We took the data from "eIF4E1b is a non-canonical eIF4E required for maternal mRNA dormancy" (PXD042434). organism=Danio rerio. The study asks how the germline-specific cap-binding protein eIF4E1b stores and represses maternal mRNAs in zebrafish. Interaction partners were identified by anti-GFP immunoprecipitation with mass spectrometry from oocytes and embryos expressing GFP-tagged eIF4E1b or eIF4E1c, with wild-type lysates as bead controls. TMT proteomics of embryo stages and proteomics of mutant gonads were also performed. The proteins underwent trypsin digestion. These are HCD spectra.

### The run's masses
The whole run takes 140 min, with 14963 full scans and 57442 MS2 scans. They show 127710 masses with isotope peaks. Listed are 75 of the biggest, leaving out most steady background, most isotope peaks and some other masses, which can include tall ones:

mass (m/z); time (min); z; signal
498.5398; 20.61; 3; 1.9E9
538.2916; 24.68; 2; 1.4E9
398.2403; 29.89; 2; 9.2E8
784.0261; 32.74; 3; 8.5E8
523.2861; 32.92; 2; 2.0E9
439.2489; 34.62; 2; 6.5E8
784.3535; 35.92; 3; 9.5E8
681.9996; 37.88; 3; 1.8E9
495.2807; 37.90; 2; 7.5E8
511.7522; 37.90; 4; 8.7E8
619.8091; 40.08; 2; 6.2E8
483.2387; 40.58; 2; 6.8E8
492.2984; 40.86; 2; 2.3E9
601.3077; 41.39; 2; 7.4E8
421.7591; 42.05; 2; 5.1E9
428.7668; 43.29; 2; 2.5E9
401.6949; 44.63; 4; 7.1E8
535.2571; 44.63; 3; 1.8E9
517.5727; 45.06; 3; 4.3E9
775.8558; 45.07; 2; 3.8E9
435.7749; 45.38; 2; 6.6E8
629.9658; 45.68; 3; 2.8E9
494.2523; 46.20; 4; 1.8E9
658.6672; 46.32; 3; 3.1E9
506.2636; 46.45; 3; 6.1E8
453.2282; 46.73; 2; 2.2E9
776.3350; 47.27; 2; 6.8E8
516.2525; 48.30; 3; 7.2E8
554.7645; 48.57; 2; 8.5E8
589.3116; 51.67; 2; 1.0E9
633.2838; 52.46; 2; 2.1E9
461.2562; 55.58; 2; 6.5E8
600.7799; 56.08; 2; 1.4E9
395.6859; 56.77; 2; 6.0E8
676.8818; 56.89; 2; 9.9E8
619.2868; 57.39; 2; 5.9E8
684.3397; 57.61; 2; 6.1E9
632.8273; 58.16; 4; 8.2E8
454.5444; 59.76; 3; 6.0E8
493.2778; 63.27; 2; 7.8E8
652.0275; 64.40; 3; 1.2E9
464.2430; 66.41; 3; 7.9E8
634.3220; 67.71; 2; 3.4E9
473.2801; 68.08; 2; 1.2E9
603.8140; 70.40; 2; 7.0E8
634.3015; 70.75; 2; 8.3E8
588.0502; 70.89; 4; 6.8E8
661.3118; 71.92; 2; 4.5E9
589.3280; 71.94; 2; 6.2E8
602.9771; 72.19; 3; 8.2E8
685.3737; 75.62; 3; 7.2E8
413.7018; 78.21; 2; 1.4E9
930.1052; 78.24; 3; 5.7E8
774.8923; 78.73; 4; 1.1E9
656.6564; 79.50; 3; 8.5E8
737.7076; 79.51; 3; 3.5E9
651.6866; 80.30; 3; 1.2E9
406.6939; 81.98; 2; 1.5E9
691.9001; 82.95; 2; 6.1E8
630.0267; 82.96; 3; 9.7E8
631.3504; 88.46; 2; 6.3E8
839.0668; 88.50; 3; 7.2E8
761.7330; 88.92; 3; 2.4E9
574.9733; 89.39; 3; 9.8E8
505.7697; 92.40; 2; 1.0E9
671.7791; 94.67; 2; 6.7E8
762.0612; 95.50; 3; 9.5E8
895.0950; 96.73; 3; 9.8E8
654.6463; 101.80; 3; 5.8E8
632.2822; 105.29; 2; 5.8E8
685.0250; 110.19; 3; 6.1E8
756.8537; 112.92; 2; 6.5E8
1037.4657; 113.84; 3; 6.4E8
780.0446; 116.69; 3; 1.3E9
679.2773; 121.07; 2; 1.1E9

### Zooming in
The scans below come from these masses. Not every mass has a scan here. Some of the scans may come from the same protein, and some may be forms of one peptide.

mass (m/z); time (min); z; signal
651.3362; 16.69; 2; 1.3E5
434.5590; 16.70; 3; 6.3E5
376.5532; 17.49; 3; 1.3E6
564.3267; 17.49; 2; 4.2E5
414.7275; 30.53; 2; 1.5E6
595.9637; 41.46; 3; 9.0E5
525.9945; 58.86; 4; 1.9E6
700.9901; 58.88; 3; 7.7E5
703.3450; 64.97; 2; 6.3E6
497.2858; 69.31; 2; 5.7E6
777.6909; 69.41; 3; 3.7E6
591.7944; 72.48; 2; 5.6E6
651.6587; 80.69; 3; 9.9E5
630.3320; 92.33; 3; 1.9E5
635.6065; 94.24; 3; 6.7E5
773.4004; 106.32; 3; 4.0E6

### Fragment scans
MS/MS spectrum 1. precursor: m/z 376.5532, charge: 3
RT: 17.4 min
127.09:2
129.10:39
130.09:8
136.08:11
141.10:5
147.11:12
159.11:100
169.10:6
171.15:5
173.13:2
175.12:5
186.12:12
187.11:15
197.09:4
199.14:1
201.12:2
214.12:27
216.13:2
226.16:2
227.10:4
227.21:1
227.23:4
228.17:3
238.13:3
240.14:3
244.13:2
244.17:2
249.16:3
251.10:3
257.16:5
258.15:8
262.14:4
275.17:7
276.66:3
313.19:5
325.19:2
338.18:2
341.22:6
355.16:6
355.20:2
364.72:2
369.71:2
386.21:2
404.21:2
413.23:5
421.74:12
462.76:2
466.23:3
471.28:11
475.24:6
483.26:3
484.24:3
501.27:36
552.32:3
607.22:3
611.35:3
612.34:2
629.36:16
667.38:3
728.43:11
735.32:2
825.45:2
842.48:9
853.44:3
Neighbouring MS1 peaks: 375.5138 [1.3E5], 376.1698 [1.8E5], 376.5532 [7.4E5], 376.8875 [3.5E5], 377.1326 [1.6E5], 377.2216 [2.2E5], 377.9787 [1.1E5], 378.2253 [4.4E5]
Putative IDs:
  SVVNVKPEQK | firm, 99%
Source protein: Hsp90 co-chaperone Cdc37 (cdc37, Q7ZV56)
What each peak is: [(147.11, "y1"), (275.17, "y2"), (404.21, "y3"), (501.27, "y4"), (629.36, "y5"), (728.43, "y6"), (364.72, "y6(2+)"), (842.48, "y7"), (421.74, "y7(2+)"), (471.28, "y8(2+)"), (187.11, "b2"), (129.10, "y1-H2O"), (130.09, "y1-NH3"), (257.16, "y2-H2O"), (258.15, "y2-NH3"), (386.21, "y3-H2O"), (483.26, "y4-H2O"), (484.24, "y4-NH3"), (611.35, "y5-H2O"), (825.45, "y7-NH3"), (413.23, "y7-NH3(2+)"), (462.76, "y8-NH3(2+)"), (169.10, "b2-H2O"), (159.11, "a2"), (171.15, "int VV-CO"), (186.12, "int VN-CO"), (199.14, "int VV"), (214.12, "int VN"), (226.16, "int KP"), (227.10, "int PE"), (228.17, "int VK"), (313.19, "int VVN"), (355.16, "int PEQ"), (355.20, "int KPE")]

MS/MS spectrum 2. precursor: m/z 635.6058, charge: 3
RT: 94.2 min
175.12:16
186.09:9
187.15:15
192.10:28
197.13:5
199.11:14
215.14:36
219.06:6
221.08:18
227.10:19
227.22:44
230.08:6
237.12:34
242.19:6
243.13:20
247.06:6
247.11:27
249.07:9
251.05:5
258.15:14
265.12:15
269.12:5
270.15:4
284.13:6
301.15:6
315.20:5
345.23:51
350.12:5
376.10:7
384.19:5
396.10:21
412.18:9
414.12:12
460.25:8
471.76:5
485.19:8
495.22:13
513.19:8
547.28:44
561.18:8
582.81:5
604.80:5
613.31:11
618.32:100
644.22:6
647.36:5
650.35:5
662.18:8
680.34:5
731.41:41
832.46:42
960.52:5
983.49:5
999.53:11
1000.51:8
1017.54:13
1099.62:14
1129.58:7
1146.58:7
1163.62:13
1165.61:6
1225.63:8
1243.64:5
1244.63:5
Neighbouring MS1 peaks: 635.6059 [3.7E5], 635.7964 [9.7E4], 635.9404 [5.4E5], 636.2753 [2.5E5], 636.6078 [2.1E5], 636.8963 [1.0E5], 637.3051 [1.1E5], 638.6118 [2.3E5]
Putative IDs:
  YTC[+45.9877]VC[+45.9877]PEGQTLASDGLR | good, 90%
Source protein: Very low-density lipoprotein receptor (vldlr, E9QBA5)
What each peak is: [(175.12, "y1"), (345.23, "y3"), (460.25, "y4"), (547.28, "y5"), (618.32, "y6"), (731.41, "y7"), (832.46, "y8"), (960.52, "y9"), (1017.54, "y10"), (1146.58, "y11"), (1243.64, "y12"), (265.12, "b2"), (414.12, "b3"), (513.19, "b4"), (662.18, "b5"), (301.15, "y6-NH3(2+)"), (471.76, "y9-H2O(2+)"), (999.53, "y10-H2O"), (1000.51, "y10-NH3"), (1225.63, "y12-H2O"), (613.31, "y12-H2O(2+)"), (247.11, "b2-H2O"), (396.10, "b3-H2O"), (237.12, "a2"), (485.19, "a4"), (186.09, "int GQ"), (187.15, "int TL-CO"), (197.13, "int TL-H2O"), (199.11, "int PE-CO"), (215.14, "int TL"), (219.06, "int C[+45.9877]P-CO"), (221.08, "int C[+45.9877]V-CO"), (227.10, "int PE"), (247.06, "int C[+45.9877]P"), (249.07, "int C[+45.9877]V"), (251.05, "int TC[+45.9877]"), (284.13, "int PEG"), (350.12, "int TC[+45.9877]V"), (376.10, "int C[+45.9877]PE"), (412.18, "int PEGQ")]

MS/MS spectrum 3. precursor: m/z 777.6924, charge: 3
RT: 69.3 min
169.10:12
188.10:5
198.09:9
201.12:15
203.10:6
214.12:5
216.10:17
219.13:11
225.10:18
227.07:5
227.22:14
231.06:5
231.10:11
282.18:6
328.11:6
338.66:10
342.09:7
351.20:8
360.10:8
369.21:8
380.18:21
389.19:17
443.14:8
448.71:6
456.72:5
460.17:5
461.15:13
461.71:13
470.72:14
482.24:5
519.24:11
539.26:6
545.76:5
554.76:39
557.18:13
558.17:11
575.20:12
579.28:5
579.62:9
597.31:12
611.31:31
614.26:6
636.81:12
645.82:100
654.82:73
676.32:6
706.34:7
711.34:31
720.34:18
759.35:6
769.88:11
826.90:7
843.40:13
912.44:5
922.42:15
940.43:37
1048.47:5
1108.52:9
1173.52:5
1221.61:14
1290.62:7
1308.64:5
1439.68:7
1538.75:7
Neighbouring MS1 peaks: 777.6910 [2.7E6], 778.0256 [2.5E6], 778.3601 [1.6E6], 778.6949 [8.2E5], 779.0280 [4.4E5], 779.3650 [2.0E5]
Putative IDs:
  HSASVGHTYPAISMVNTEDDLS | firm, 99%
Source protein: Very low-density lipoprotein receptor (vldlr, E9QBA5)
What each peak is: [(219.13, "y2"), (225.10, "b2"), (482.24, "b5"), (539.26, "b6"), (676.32, "b7"), (338.66, "b7(2+)"), (389.19, "b8(2+)"), (940.43, "b9"), (470.72, "b9(2+)"), (519.24, "b10(2+)"), (1108.52, "b11"), (554.76, "b11(2+)"), (1221.61, "b12"), (611.31, "b12(2+)"), (1308.64, "b13"), (654.82, "b13(2+)"), (1439.68, "b14"), (720.34, "b14(2+)"), (1538.75, "b15"), (769.88, "b15(2+)"), (826.90, "b16(2+)"), (201.12, "y2-H2O"), (759.35, "b8-H2O"), (380.18, "b8-H2O(2+)"), (922.42, "b9-H2O"), (461.71, "b9-H2O(2+)"), (545.76, "b11-H2O(2+)"), (1290.62, "b13-H2O"), (645.82, "b13-H2O(2+)"), (711.34, "b14-H2O(2+)"), (912.44, "a9"), (169.10, "int PA"), (188.10, "int NT-CO"), (198.09, "int NT-H2O"), (203.10, "int TE-CO"), (214.12, "int VN"), (216.10, "int NT"), (231.06, "int DD"), (231.10, "int TE"), (282.18, "int PAI"), (342.09, "int EDD-H2O"), (360.10, "int EDD"), (369.21, "int PAIS"), (460.17, "int NTED"), (461.15, "int TEDD")]

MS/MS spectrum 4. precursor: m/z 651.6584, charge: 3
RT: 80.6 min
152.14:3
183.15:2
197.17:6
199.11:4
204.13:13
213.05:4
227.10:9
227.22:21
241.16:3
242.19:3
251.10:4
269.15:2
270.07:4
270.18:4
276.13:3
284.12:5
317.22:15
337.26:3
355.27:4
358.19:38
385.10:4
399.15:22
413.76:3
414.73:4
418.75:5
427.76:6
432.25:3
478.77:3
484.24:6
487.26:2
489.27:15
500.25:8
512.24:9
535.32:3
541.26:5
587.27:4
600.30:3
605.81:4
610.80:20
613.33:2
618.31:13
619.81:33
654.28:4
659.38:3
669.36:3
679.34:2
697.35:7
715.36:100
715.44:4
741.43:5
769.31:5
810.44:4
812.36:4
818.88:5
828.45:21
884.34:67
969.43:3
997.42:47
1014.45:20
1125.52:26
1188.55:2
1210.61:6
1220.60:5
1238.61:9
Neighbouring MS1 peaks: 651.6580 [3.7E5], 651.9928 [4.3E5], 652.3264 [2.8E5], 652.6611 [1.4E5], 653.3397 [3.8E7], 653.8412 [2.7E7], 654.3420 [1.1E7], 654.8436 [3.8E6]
Putative IDs:
  DN(-nh3)GDLRDDLKLPEGDLGK | fair, 70%
  another sequence or form | speculative, 30%
Source protein: Eukaryotic translation initiation factor 5A-2 isoform X1 (eif5a2, A0AC58GMW1), if the peptide is right
What each peak is: [(204.13, "y2"), (317.22, "y3"), (432.25, "y4"), (489.27, "y5"), (618.31, "y6"), (715.36, "y7"), (358.19, "y7(2+)"), (828.45, "y8"), (414.73, "y8(2+)"), (478.77, "y9(2+)"), (535.32, "y10(2+)"), (213.05, "b2"), (270.07, "b3"), (385.10, "b4"), (654.28, "b6"), (769.31, "b7"), (884.34, "b8"), (997.42, "b9"), (1125.52, "b10"), (1238.61, "b11"), (619.81, "b11(2+)"), (818.88, "b15(2+)"), (600.30, "y6-H2O"), (697.35, "y7-H2O"), (810.44, "y8-H2O"), (1220.60, "b11-H2O"), (610.80, "b11-H2O(2+)"), (969.43, "a9"), (1210.61, "a11"), (199.11, "int PE-CO"), (227.10, "int PE"), (242.19, "int LK"), (284.12, "int PEG"), (355.27, "int LKL"), (399.15, "int PEGD"), (500.25, "int DLRD"), (512.24, "int PEGDL")]

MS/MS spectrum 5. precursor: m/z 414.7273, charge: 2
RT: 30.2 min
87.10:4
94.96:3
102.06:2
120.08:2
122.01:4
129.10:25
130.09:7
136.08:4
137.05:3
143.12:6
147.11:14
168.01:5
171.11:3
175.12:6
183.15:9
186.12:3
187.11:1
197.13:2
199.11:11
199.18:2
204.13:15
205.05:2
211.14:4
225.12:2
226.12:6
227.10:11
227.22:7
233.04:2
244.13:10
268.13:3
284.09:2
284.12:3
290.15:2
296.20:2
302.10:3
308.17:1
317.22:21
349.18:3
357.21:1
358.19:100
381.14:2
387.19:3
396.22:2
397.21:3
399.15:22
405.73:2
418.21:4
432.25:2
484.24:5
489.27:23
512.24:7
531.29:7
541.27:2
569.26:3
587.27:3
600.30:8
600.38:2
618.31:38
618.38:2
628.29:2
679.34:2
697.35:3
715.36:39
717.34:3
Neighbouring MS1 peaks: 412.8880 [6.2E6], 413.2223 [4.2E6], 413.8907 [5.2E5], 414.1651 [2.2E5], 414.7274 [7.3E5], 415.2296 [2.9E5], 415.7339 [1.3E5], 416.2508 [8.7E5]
Putative IDs:
  LPEGDLGK | firm, 99%
Source protein: Eukaryotic translation initiation factor 5A-2 isoform X1 (eif5a2, A0AC58GMW1)
What each peak is: [(147.11, "y1"), (204.13, "y2"), (317.22, "y3"), (432.25, "y4"), (489.27, "y5"), (618.31, "y6"), (715.36, "y7"), (358.19, "y7(2+)"), (211.14, "b2"), (397.21, "b4"), (512.24, "b5"), (129.10, "y1-H2O"), (130.09, "y1-NH3"), (186.12, "y2-H2O"), (187.11, "y2-NH3"), (600.30, "y6-H2O"), (697.35, "y7-H2O"), (349.18, "y7-H2O(2+)"), (183.15, "a2"), (484.24, "a5"), (143.12, "int LG-CO"), (171.11, "int LG"), (199.11, "int PE-CO"), (227.10, "int PE"), (284.09, "int EGD-H2O"), (284.12, "int PEG"), (302.10, "int EGD"), (399.15, "int PEGD"), (569.26, "int PEGDLG"), (102.06, "imm. E")]

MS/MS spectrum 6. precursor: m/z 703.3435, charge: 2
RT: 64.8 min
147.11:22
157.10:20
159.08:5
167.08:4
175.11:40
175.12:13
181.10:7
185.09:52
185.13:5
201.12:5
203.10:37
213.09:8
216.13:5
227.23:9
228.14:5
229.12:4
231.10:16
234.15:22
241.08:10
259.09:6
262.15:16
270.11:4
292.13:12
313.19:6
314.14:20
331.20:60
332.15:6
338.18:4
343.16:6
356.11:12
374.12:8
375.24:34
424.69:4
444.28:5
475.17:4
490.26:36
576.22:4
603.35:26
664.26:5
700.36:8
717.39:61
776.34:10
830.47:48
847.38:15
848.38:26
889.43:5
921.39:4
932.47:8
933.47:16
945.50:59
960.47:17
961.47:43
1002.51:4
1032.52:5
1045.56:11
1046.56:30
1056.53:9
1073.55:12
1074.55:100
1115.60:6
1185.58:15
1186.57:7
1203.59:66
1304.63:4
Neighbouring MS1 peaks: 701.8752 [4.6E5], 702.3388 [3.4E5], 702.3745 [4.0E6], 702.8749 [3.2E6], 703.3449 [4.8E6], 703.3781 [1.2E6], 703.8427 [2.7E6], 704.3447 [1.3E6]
Putative IDs:
  TTEEDLNIDISR | firm, 99%
Source protein: Very low-density lipoprotein receptor (vldlr, E9QBA5)
What each peak is: [(175.12, "y1"), (262.15, "y2"), (375.24, "y3"), (490.26, "y4"), (603.35, "y5"), (717.39, "y6"), (830.47, "y7"), (945.50, "y8"), (1074.55, "y9"), (1203.59, "y10"), (1304.63, "y11"), (203.10, "b2"), (332.15, "b3"), (576.22, "b5"), (700.36, "y6-NH3"), (1056.53, "y9-H2O"), (1185.58, "y10-H2O"), (1186.57, "y10-NH3"), (185.09, "b2-H2O"), (314.14, "b3-H2O"), (175.11, "a2"), (201.12, "int IS"), (213.09, "int TE-H2O"), (228.14, "int LN"), (229.12, "int DL"), (231.10, "int TE"), (241.08, "int EE-H2O"), (259.09, "int EE"), (343.16, "int DLN"), (356.11, "int EED-H2O"), (374.12, "int EED"), (475.17, "int TEED")]

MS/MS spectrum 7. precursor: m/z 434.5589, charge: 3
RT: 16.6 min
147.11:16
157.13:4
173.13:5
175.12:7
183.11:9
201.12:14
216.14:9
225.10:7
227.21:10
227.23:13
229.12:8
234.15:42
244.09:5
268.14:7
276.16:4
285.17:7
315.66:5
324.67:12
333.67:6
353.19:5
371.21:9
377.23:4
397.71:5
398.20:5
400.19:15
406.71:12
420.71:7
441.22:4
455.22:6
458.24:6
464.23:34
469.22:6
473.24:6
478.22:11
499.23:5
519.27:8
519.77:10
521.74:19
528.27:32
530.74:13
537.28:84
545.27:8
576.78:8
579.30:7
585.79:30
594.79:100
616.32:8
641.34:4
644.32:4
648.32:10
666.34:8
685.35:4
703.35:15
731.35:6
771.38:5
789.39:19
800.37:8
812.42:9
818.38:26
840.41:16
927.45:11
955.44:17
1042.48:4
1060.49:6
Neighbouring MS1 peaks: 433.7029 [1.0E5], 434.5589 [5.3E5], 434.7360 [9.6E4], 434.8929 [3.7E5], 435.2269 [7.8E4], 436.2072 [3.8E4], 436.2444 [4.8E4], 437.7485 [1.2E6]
Putative IDs:
  IDQRPFSSHSK | firm, 99%
Source protein: Glutamate-rich WD repeat-containing protein 1 (grwd1, Q6DBV2)
What each peak is: [(147.11, "y1"), (234.15, "y2"), (371.21, "y3"), (458.24, "y4"), (545.27, "y5"), (789.39, "y7"), (537.28, "y9(2+)"), (594.79, "y10(2+)"), (229.12, "b2"), (216.14, "y2-H2O"), (353.19, "y3-H2O"), (771.38, "y7-H2O"), (528.27, "y9-H2O(2+)"), (585.79, "y10-H2O(2+)"), (201.12, "a2"), (225.10, "int SH"), (244.09, "int DQ"), (285.17, "int QR"), (400.19, "int DQR")]

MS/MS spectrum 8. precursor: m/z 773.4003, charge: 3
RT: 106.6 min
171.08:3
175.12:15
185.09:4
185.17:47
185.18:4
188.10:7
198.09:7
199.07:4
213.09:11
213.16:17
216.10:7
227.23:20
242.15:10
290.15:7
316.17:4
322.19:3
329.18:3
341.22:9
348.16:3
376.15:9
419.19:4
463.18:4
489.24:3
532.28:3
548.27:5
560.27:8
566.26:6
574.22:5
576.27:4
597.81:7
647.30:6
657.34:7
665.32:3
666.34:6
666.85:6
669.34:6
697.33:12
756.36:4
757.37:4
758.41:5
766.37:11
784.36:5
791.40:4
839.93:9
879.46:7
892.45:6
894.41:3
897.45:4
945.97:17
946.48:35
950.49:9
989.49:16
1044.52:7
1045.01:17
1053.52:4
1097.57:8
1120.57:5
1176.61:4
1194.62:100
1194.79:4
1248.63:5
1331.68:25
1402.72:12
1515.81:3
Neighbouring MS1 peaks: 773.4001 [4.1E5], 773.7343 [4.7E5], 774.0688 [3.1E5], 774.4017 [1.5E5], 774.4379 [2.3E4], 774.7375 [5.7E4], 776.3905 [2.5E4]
Putative IDs:
  VLQSPDYLAHPFALTVFEDR | firm, 99%
Source protein: Very low-density lipoprotein receptor (vldlr, E9QBA5)
What each peak is: [(175.12, "y1"), (290.15, "y2"), (419.19, "y3"), (566.26, "y4"), (665.32, "y5"), (766.37, "y6"), (879.46, "y7"), (950.49, "y8"), (1097.57, "y9"), (1194.62, "y10"), (597.81, "y10(2+)"), (1331.68, "y11"), (666.34, "y11(2+)"), (1402.72, "y12"), (1515.81, "y13"), (758.41, "y13(2+)"), (839.93, "y14(2+)"), (897.45, "y15(2+)"), (945.97, "y16(2+)"), (989.49, "y17(2+)"), (1053.52, "y18(2+)"), (213.16, "b2"), (341.22, "b3"), (1176.61, "y10-H2O"), (657.34, "y11-H2O(2+)"), (1044.52, "y18-H2O(2+)"), (1045.01, "y18-NH3(2+)"), (185.17, "a2"), (185.09, "int SP"), (188.10, "int QS-CO"), (198.09, "int QS-H2O"), (213.09, "int PD"), (216.10, "int QS"), (242.15, "int LQ"), (316.17, "int PFA"), (322.19, "int LAH"), (329.18, "int LQS"), (376.15, "int PDY"), (463.18, "int SPDY"), (489.24, "int PDYL"), (560.27, "int PDYLA"), (697.33, "int PDYLAH"), (666.85, "y11(2+) iso1"), (946.48, "y16(2+) iso1")]

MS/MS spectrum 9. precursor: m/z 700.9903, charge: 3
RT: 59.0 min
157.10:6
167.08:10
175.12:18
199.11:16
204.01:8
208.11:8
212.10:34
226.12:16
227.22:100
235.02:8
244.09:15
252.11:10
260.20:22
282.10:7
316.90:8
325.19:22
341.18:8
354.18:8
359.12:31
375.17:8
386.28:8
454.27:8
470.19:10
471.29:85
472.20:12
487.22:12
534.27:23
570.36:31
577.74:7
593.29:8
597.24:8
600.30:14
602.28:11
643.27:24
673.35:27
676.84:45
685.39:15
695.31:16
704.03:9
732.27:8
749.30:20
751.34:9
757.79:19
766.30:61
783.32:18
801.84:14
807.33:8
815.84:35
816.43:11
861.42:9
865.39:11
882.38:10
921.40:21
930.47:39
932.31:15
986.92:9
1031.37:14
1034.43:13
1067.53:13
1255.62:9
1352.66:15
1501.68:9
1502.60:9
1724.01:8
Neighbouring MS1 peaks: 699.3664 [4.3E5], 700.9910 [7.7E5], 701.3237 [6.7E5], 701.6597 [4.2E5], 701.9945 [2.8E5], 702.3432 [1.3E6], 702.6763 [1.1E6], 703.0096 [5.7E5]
Putative IDs:
  KNEDIC[+45.9877]PSTHNMDVPNIK | good, 90%
Source protein: Eukaryotic translation initiation factor 5A-2 isoform X1 (eif5a2, A0AC58GMW1)
What each peak is: [(260.20, "y2"), (471.29, "y4"), (570.36, "y5"), (685.39, "y6"), (816.43, "y7"), (930.47, "y8"), (1067.53, "y9"), (534.27, "y9(2+)"), (1255.62, "y11"), (1352.66, "y12"), (676.84, "y12(2+)"), (751.34, "y13(2+)"), (865.39, "y15(2+)"), (487.22, "b4"), (600.30, "b5"), (749.30, "b6"), (1034.43, "b9"), (643.27, "b11(2+)"), (766.30, "b13(2+)"), (815.84, "b14(2+)"), (454.27, "y4-NH3"), (226.12, "b2-NH3"), (354.18, "b3-H2O"), (470.19, "b4-NH3"), (732.27, "b6-NH3"), (757.79, "b13-NH3(2+)"), (807.33, "b14-NH3(2+)"), (695.31, "parent-NH3(3+)"), (212.10, "int PN"), (244.09, "int NE"), (252.11, "int HN"), (325.19, "int PNI"), (359.12, "int NED"), (472.20, "int NEDI")]

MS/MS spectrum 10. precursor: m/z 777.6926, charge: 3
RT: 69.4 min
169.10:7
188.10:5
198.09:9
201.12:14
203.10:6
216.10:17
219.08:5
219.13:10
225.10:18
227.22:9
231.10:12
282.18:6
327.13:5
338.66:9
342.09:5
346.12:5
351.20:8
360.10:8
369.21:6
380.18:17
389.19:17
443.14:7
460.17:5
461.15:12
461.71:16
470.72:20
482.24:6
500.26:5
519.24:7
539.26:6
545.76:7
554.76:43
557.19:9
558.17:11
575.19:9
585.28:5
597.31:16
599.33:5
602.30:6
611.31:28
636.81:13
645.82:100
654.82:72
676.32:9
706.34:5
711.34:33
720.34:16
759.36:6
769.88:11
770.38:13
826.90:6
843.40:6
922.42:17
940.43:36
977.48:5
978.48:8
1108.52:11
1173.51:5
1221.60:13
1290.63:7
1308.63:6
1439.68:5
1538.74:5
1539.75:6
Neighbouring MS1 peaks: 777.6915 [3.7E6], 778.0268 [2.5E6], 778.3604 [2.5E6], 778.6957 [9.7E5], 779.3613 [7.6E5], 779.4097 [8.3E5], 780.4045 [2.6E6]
Same precursor as scan 3 and at about the same time. Shared peaks include that scan's b13, b13(2+), b14, b14(2+), b15, b15(2+), b16(2+) and y2.
Putative IDs:
  HSASVGHTYPAISMVNTEDDLS | firm, 99%
Source protein: Very low-density lipoprotein receptor (vldlr, E9QBA5)
What each peak is: [(219.13, "y2"), (225.10, "b2"), (482.24, "b5"), (539.26, "b6"), (676.32, "b7"), (338.66, "b7(2+)"), (389.19, "b8(2+)"), (940.43, "b9"), (470.72, "b9(2+)"), (519.24, "b10(2+)"), (1108.52, "b11"), (554.76, "b11(2+)"), (1221.60, "b12"), (611.31, "b12(2+)"), (1308.63, "b13"), (654.82, "b13(2+)"), (1439.68, "b14"), (720.34, "b14(2+)"), (1538.74, "b15"), (769.88, "b15(2+)"), (826.90, "b16(2+)"), (201.12, "y2-H2O"), (759.36, "b8-H2O"), (380.18, "b8-H2O(2+)"), (922.42, "b9-H2O"), (461.71, "b9-H2O(2+)"), (545.76, "b11-H2O(2+)"), (602.30, "b12-H2O(2+)"), (1290.63, "b13-H2O"), (645.82, "b13-H2O(2+)"), (711.34, "b14-H2O(2+)"), (169.10, "int PA"), (188.10, "int NT-CO"), (198.09, "int NT-H2O"), (203.10, "int TE-CO"), (216.10, "int NT"), (219.08, "int SM"), (231.10, "int TE"), (282.18, "int PAI"), (342.09, "int EDD-H2O"), (346.12, "int TED"), (360.10, "int EDD"), (369.21, "int PAIS"), (460.17, "int NTED"), (461.15, "int TEDD"), (500.26, "int PAISM"), (599.33, "int PAISMV"), (770.38, "b15(2+) iso1"), (1539.75, "b15 iso1")]

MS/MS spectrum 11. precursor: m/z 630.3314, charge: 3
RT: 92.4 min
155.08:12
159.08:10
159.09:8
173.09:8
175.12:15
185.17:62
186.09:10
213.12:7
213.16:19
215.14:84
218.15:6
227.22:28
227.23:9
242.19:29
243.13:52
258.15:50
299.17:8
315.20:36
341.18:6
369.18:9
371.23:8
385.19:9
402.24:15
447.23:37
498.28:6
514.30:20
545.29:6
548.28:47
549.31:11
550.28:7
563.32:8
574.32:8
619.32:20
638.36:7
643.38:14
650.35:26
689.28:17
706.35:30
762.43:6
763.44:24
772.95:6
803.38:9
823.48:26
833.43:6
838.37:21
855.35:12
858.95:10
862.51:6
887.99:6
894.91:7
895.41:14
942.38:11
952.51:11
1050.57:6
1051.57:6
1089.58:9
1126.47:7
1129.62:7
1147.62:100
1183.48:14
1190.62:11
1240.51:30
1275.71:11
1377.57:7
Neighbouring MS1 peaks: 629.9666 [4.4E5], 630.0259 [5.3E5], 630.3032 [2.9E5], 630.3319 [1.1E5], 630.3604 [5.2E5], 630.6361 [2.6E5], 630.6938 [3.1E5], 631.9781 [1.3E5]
Putative IDs:
  ATANDLLTHEFLTVTSR | good, 90%
Source protein: mitogen-activated protein kinase kinase kinase (map3k5, E7F2L3)
What each peak is: [(175.12, "y1"), (563.32, "y5"), (823.48, "y7"), (952.51, "y8"), (1089.58, "y9"), (545.29, "y9(2+)"), (1190.62, "y10"), (858.95, "y15(2+)"), (173.09, "b2"), (155.08, "b2-H2O")]
Probable co-eluting peptide: IETGVLKPGMVLTFSPAK, 3+, precursor 630.03. Ions: y2 218.15, b2 243.13, y3 315.20, y4 402.24, y5 549.31, y6 650.35, y7 763.44, y8 862.51, y10 1050.57, y11 1147.62, y12 1275.71

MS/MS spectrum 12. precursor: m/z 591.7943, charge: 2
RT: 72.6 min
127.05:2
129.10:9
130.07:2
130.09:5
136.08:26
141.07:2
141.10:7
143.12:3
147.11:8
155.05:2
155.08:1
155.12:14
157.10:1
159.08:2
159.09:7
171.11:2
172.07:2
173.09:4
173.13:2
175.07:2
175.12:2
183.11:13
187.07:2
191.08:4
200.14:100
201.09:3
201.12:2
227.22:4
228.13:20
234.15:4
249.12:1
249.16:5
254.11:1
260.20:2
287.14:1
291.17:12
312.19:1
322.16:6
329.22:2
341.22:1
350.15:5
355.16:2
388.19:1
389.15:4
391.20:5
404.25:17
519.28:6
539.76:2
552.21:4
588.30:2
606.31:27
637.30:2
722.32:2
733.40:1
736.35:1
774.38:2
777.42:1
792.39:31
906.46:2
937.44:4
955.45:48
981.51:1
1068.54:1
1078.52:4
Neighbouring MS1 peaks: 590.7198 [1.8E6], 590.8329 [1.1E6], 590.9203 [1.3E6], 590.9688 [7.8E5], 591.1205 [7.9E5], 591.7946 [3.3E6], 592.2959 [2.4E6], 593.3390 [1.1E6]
Putative IDs:
  NIYWSDLGSK | firm, 99%
Source protein: Very low-density lipoprotein receptor (vldlr, E9QBA5)
What each peak is: [(147.11, "y1"), (234.15, "y2"), (291.17, "y3"), (404.25, "y4"), (519.28, "y5"), (606.31, "y6"), (792.39, "y7"), (955.45, "y8"), (1068.54, "y9"), (228.13, "b2"), (391.20, "b3"), (129.10, "y1-H2O"), (130.09, "y1-NH3"), (588.30, "y6-H2O"), (774.38, "y7-H2O"), (388.19, "y7-NH3(2+)"), (937.44, "y8-H2O"), (200.14, "a2"), (143.12, "int LG-CO"), (171.11, "int LG"), (322.16, "int YW-CO"), (350.15, "int YW"), (389.15, "int WSD"), (552.21, "int YWSD"), (136.08, "imm. Y"), (159.09, "imm. W")]

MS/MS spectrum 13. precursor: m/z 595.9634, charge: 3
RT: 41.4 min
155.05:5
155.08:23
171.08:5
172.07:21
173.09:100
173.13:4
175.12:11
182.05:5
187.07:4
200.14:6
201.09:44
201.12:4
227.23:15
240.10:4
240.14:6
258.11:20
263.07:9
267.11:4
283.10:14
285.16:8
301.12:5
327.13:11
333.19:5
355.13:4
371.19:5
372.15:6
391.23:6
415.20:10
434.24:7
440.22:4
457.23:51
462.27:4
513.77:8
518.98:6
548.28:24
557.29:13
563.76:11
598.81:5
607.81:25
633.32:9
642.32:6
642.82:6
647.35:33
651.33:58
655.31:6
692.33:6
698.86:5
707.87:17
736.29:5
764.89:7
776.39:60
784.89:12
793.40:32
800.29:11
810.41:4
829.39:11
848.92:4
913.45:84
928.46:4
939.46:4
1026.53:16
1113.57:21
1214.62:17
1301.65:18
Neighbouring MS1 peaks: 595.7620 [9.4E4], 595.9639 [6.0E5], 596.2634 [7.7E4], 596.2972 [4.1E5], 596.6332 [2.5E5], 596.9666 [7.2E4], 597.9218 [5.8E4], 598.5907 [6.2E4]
Putative IDs:
  AEGNLSTSIHEVNTSAR | firm, 99%
Source protein: Very low-density lipoprotein receptor (vldlr, E9QBA5)
What each peak is: [(175.12, "y1"), (333.19, "y3"), (434.24, "y4"), (548.28, "y5"), (647.35, "y6"), (776.39, "y7"), (913.45, "y8"), (457.23, "y8(2+)"), (1026.53, "y9"), (513.77, "y9(2+)"), (1113.57, "y10"), (557.29, "y10(2+)"), (1214.62, "y11"), (607.81, "y11(2+)"), (1301.65, "y12"), (651.33, "y12(2+)"), (707.87, "y13(2+)"), (764.89, "y14(2+)"), (793.40, "y15(2+)"), (201.09, "b2"), (258.11, "b3"), (372.15, "b4"), (598.81, "y11-H2O(2+)"), (642.32, "y12-H2O(2+)"), (698.86, "y13-H2O(2+)"), (784.89, "y15-NH3(2+)"), (848.92, "y16-H2O(2+)"), (240.10, "b3-H2O"), (355.13, "b4-NH3"), (655.31, "b7-H2O"), (173.09, "a2"), (172.07, "int GN"), (173.13, "int LS-CO"), (187.07, "int EG"), (201.12, "int LS"), (267.11, "int HE"), (283.10, "int EGN-H2O"), (285.16, "int GNL"), (301.12, "int EGN"), (642.82, "y12-H2O(2+) iso1")]

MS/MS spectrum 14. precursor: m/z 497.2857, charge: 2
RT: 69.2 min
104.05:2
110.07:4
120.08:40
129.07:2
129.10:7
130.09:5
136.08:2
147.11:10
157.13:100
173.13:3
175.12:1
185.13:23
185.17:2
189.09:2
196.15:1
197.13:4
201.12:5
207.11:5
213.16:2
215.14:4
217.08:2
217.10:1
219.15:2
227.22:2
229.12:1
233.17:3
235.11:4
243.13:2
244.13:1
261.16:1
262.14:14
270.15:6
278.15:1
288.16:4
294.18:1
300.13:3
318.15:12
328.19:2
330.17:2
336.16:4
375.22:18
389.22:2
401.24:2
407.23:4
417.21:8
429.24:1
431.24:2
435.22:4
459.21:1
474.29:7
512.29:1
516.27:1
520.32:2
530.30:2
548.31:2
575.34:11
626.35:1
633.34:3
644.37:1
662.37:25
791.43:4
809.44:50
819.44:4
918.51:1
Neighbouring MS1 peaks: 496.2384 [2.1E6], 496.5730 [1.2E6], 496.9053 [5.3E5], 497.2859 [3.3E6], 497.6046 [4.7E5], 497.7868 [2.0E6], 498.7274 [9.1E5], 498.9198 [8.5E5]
Putative IDs:
  AIFSTVLDK | firm, 99%
Source protein: Very low-density lipoprotein receptor (vldlr, E9QBA5)
What each peak is: [(147.11, "y1"), (262.14, "y2"), (375.22, "y3"), (474.29, "y4"), (575.34, "y5"), (662.37, "y6"), (809.44, "y7"), (185.13, "b2"), (129.10, "y1-H2O"), (130.09, "y1-NH3"), (244.13, "y2-H2O"), (644.37, "y6-H2O"), (791.43, "y7-H2O"), (157.13, "a2"), (173.13, "int TV-CO"), (185.17, "int VL-CO"), (189.09, "int ST"), (201.12, "int TV"), (207.11, "int FS-CO"), (213.16, "int VL"), (217.10, "int FS-H2O"), (229.12, "int LD"), (233.17, "int IF-CO"), (235.11, "int FS"), (261.16, "int IF"), (270.15, "int STV-H2O"), (288.16, "int STV"), (318.15, "int FST-H2O"), (328.19, "int VLD"), (336.16, "int FST"), (401.24, "int STVL"), (429.24, "int TVLD"), (435.22, "int FSTV"), (120.08, "imm. F")]

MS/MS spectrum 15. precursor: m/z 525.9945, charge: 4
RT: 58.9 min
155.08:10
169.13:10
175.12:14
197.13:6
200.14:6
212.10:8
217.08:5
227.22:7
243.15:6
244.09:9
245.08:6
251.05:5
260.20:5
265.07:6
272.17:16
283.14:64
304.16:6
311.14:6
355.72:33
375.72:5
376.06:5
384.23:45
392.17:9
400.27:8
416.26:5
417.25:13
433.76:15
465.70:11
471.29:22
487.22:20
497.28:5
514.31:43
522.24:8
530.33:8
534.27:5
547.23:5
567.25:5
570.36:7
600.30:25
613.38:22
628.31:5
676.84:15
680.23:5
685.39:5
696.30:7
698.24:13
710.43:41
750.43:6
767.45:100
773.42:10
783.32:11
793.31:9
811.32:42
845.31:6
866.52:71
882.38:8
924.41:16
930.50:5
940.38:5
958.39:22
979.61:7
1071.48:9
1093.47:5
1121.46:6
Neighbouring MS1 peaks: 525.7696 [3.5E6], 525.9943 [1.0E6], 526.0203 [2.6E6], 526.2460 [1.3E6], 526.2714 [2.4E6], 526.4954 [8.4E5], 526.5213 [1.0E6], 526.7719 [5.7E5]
The same neutral mass as scan 9, in a different charge state and at about the same time. Recurring here: scan 9's b4, b5, y2, y4, y5, y6, y9(2+) and y12(2+).
Putative IDs:
  KNEDIC[+45.9877]PSTHNMDVPNIK | good, 90%
Source protein: Eukaryotic translation initiation factor 5A-2 isoform X1 (eif5a2, A0AC58GMW1)
What each peak is: [(260.20, "y2"), (471.29, "y4"), (570.36, "y5"), (685.39, "y6"), (534.27, "y9(2+)"), (628.31, "y11(2+)"), (676.84, "y12(2+)"), (243.15, "b2"), (487.22, "b4"), (600.30, "b5")]

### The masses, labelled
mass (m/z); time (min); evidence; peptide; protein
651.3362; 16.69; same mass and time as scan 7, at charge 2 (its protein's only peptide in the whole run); IDQRPFSSHSK; grwd1 (rests on one peptide)
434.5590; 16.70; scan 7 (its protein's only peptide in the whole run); IDQRPFSSHSK; grwd1 (rests on one peptide)
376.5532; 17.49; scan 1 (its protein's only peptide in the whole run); SVVNVKPEQK; cdc37 (rests on one peptide)
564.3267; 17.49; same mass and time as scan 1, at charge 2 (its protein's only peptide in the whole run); SVVNVKPEQK; cdc37 (rests on one peptide)
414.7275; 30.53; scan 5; LPEGDLGK; eif5a2
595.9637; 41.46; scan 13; AEGNLSTSIHEVNTSAR; vldlr
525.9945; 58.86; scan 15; KNEDIC[+45.9877]PSTHNMDVPNIK; eif5a2
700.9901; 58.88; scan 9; KNEDIC[+45.9877]PSTHNMDVPNIK; eif5a2
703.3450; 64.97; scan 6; TTEEDLNIDISR; vldlr
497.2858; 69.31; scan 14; AIFSTVLDK; vldlr
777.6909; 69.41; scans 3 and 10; HSASVGHTYPAISMVNTEDDLS; vldlr
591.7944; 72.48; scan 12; NIYWSDLGSK; vldlr
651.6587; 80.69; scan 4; DN(-nh3)GDLRDDLKLPEGDLGK (uncertain); eif5a2, if the peptide is right
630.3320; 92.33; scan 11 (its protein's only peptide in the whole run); ATANDLLTHEFLTVTSR; map3k5 (rests on one peptide)
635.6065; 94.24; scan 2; YTC[+45.9877]VC[+45.9877]PEGQTLASDGLR; vldlr
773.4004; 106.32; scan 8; VLQSPDYLAHPFALTVFEDR; vldlr

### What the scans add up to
- Scans 2, 3, 6, 8, 10, 12, 13 and 14: 7 peptides of Very low-density lipoprotein receptor (vldlr, E9QBA5). These scans cover residues 488-496, 522-531, 633-652, 728-744, 747-763 and 809-842 of its 842 residues.
- Scans 5, 9 and 15: 2 peptides of Eukaryotic translation initiation factor 5A-2 isoform X1 (eif5a2, A0AC58GMW1). These scans cover residues 69-86 and 115-122 of its 155 residues. Scan 4 may belong here too.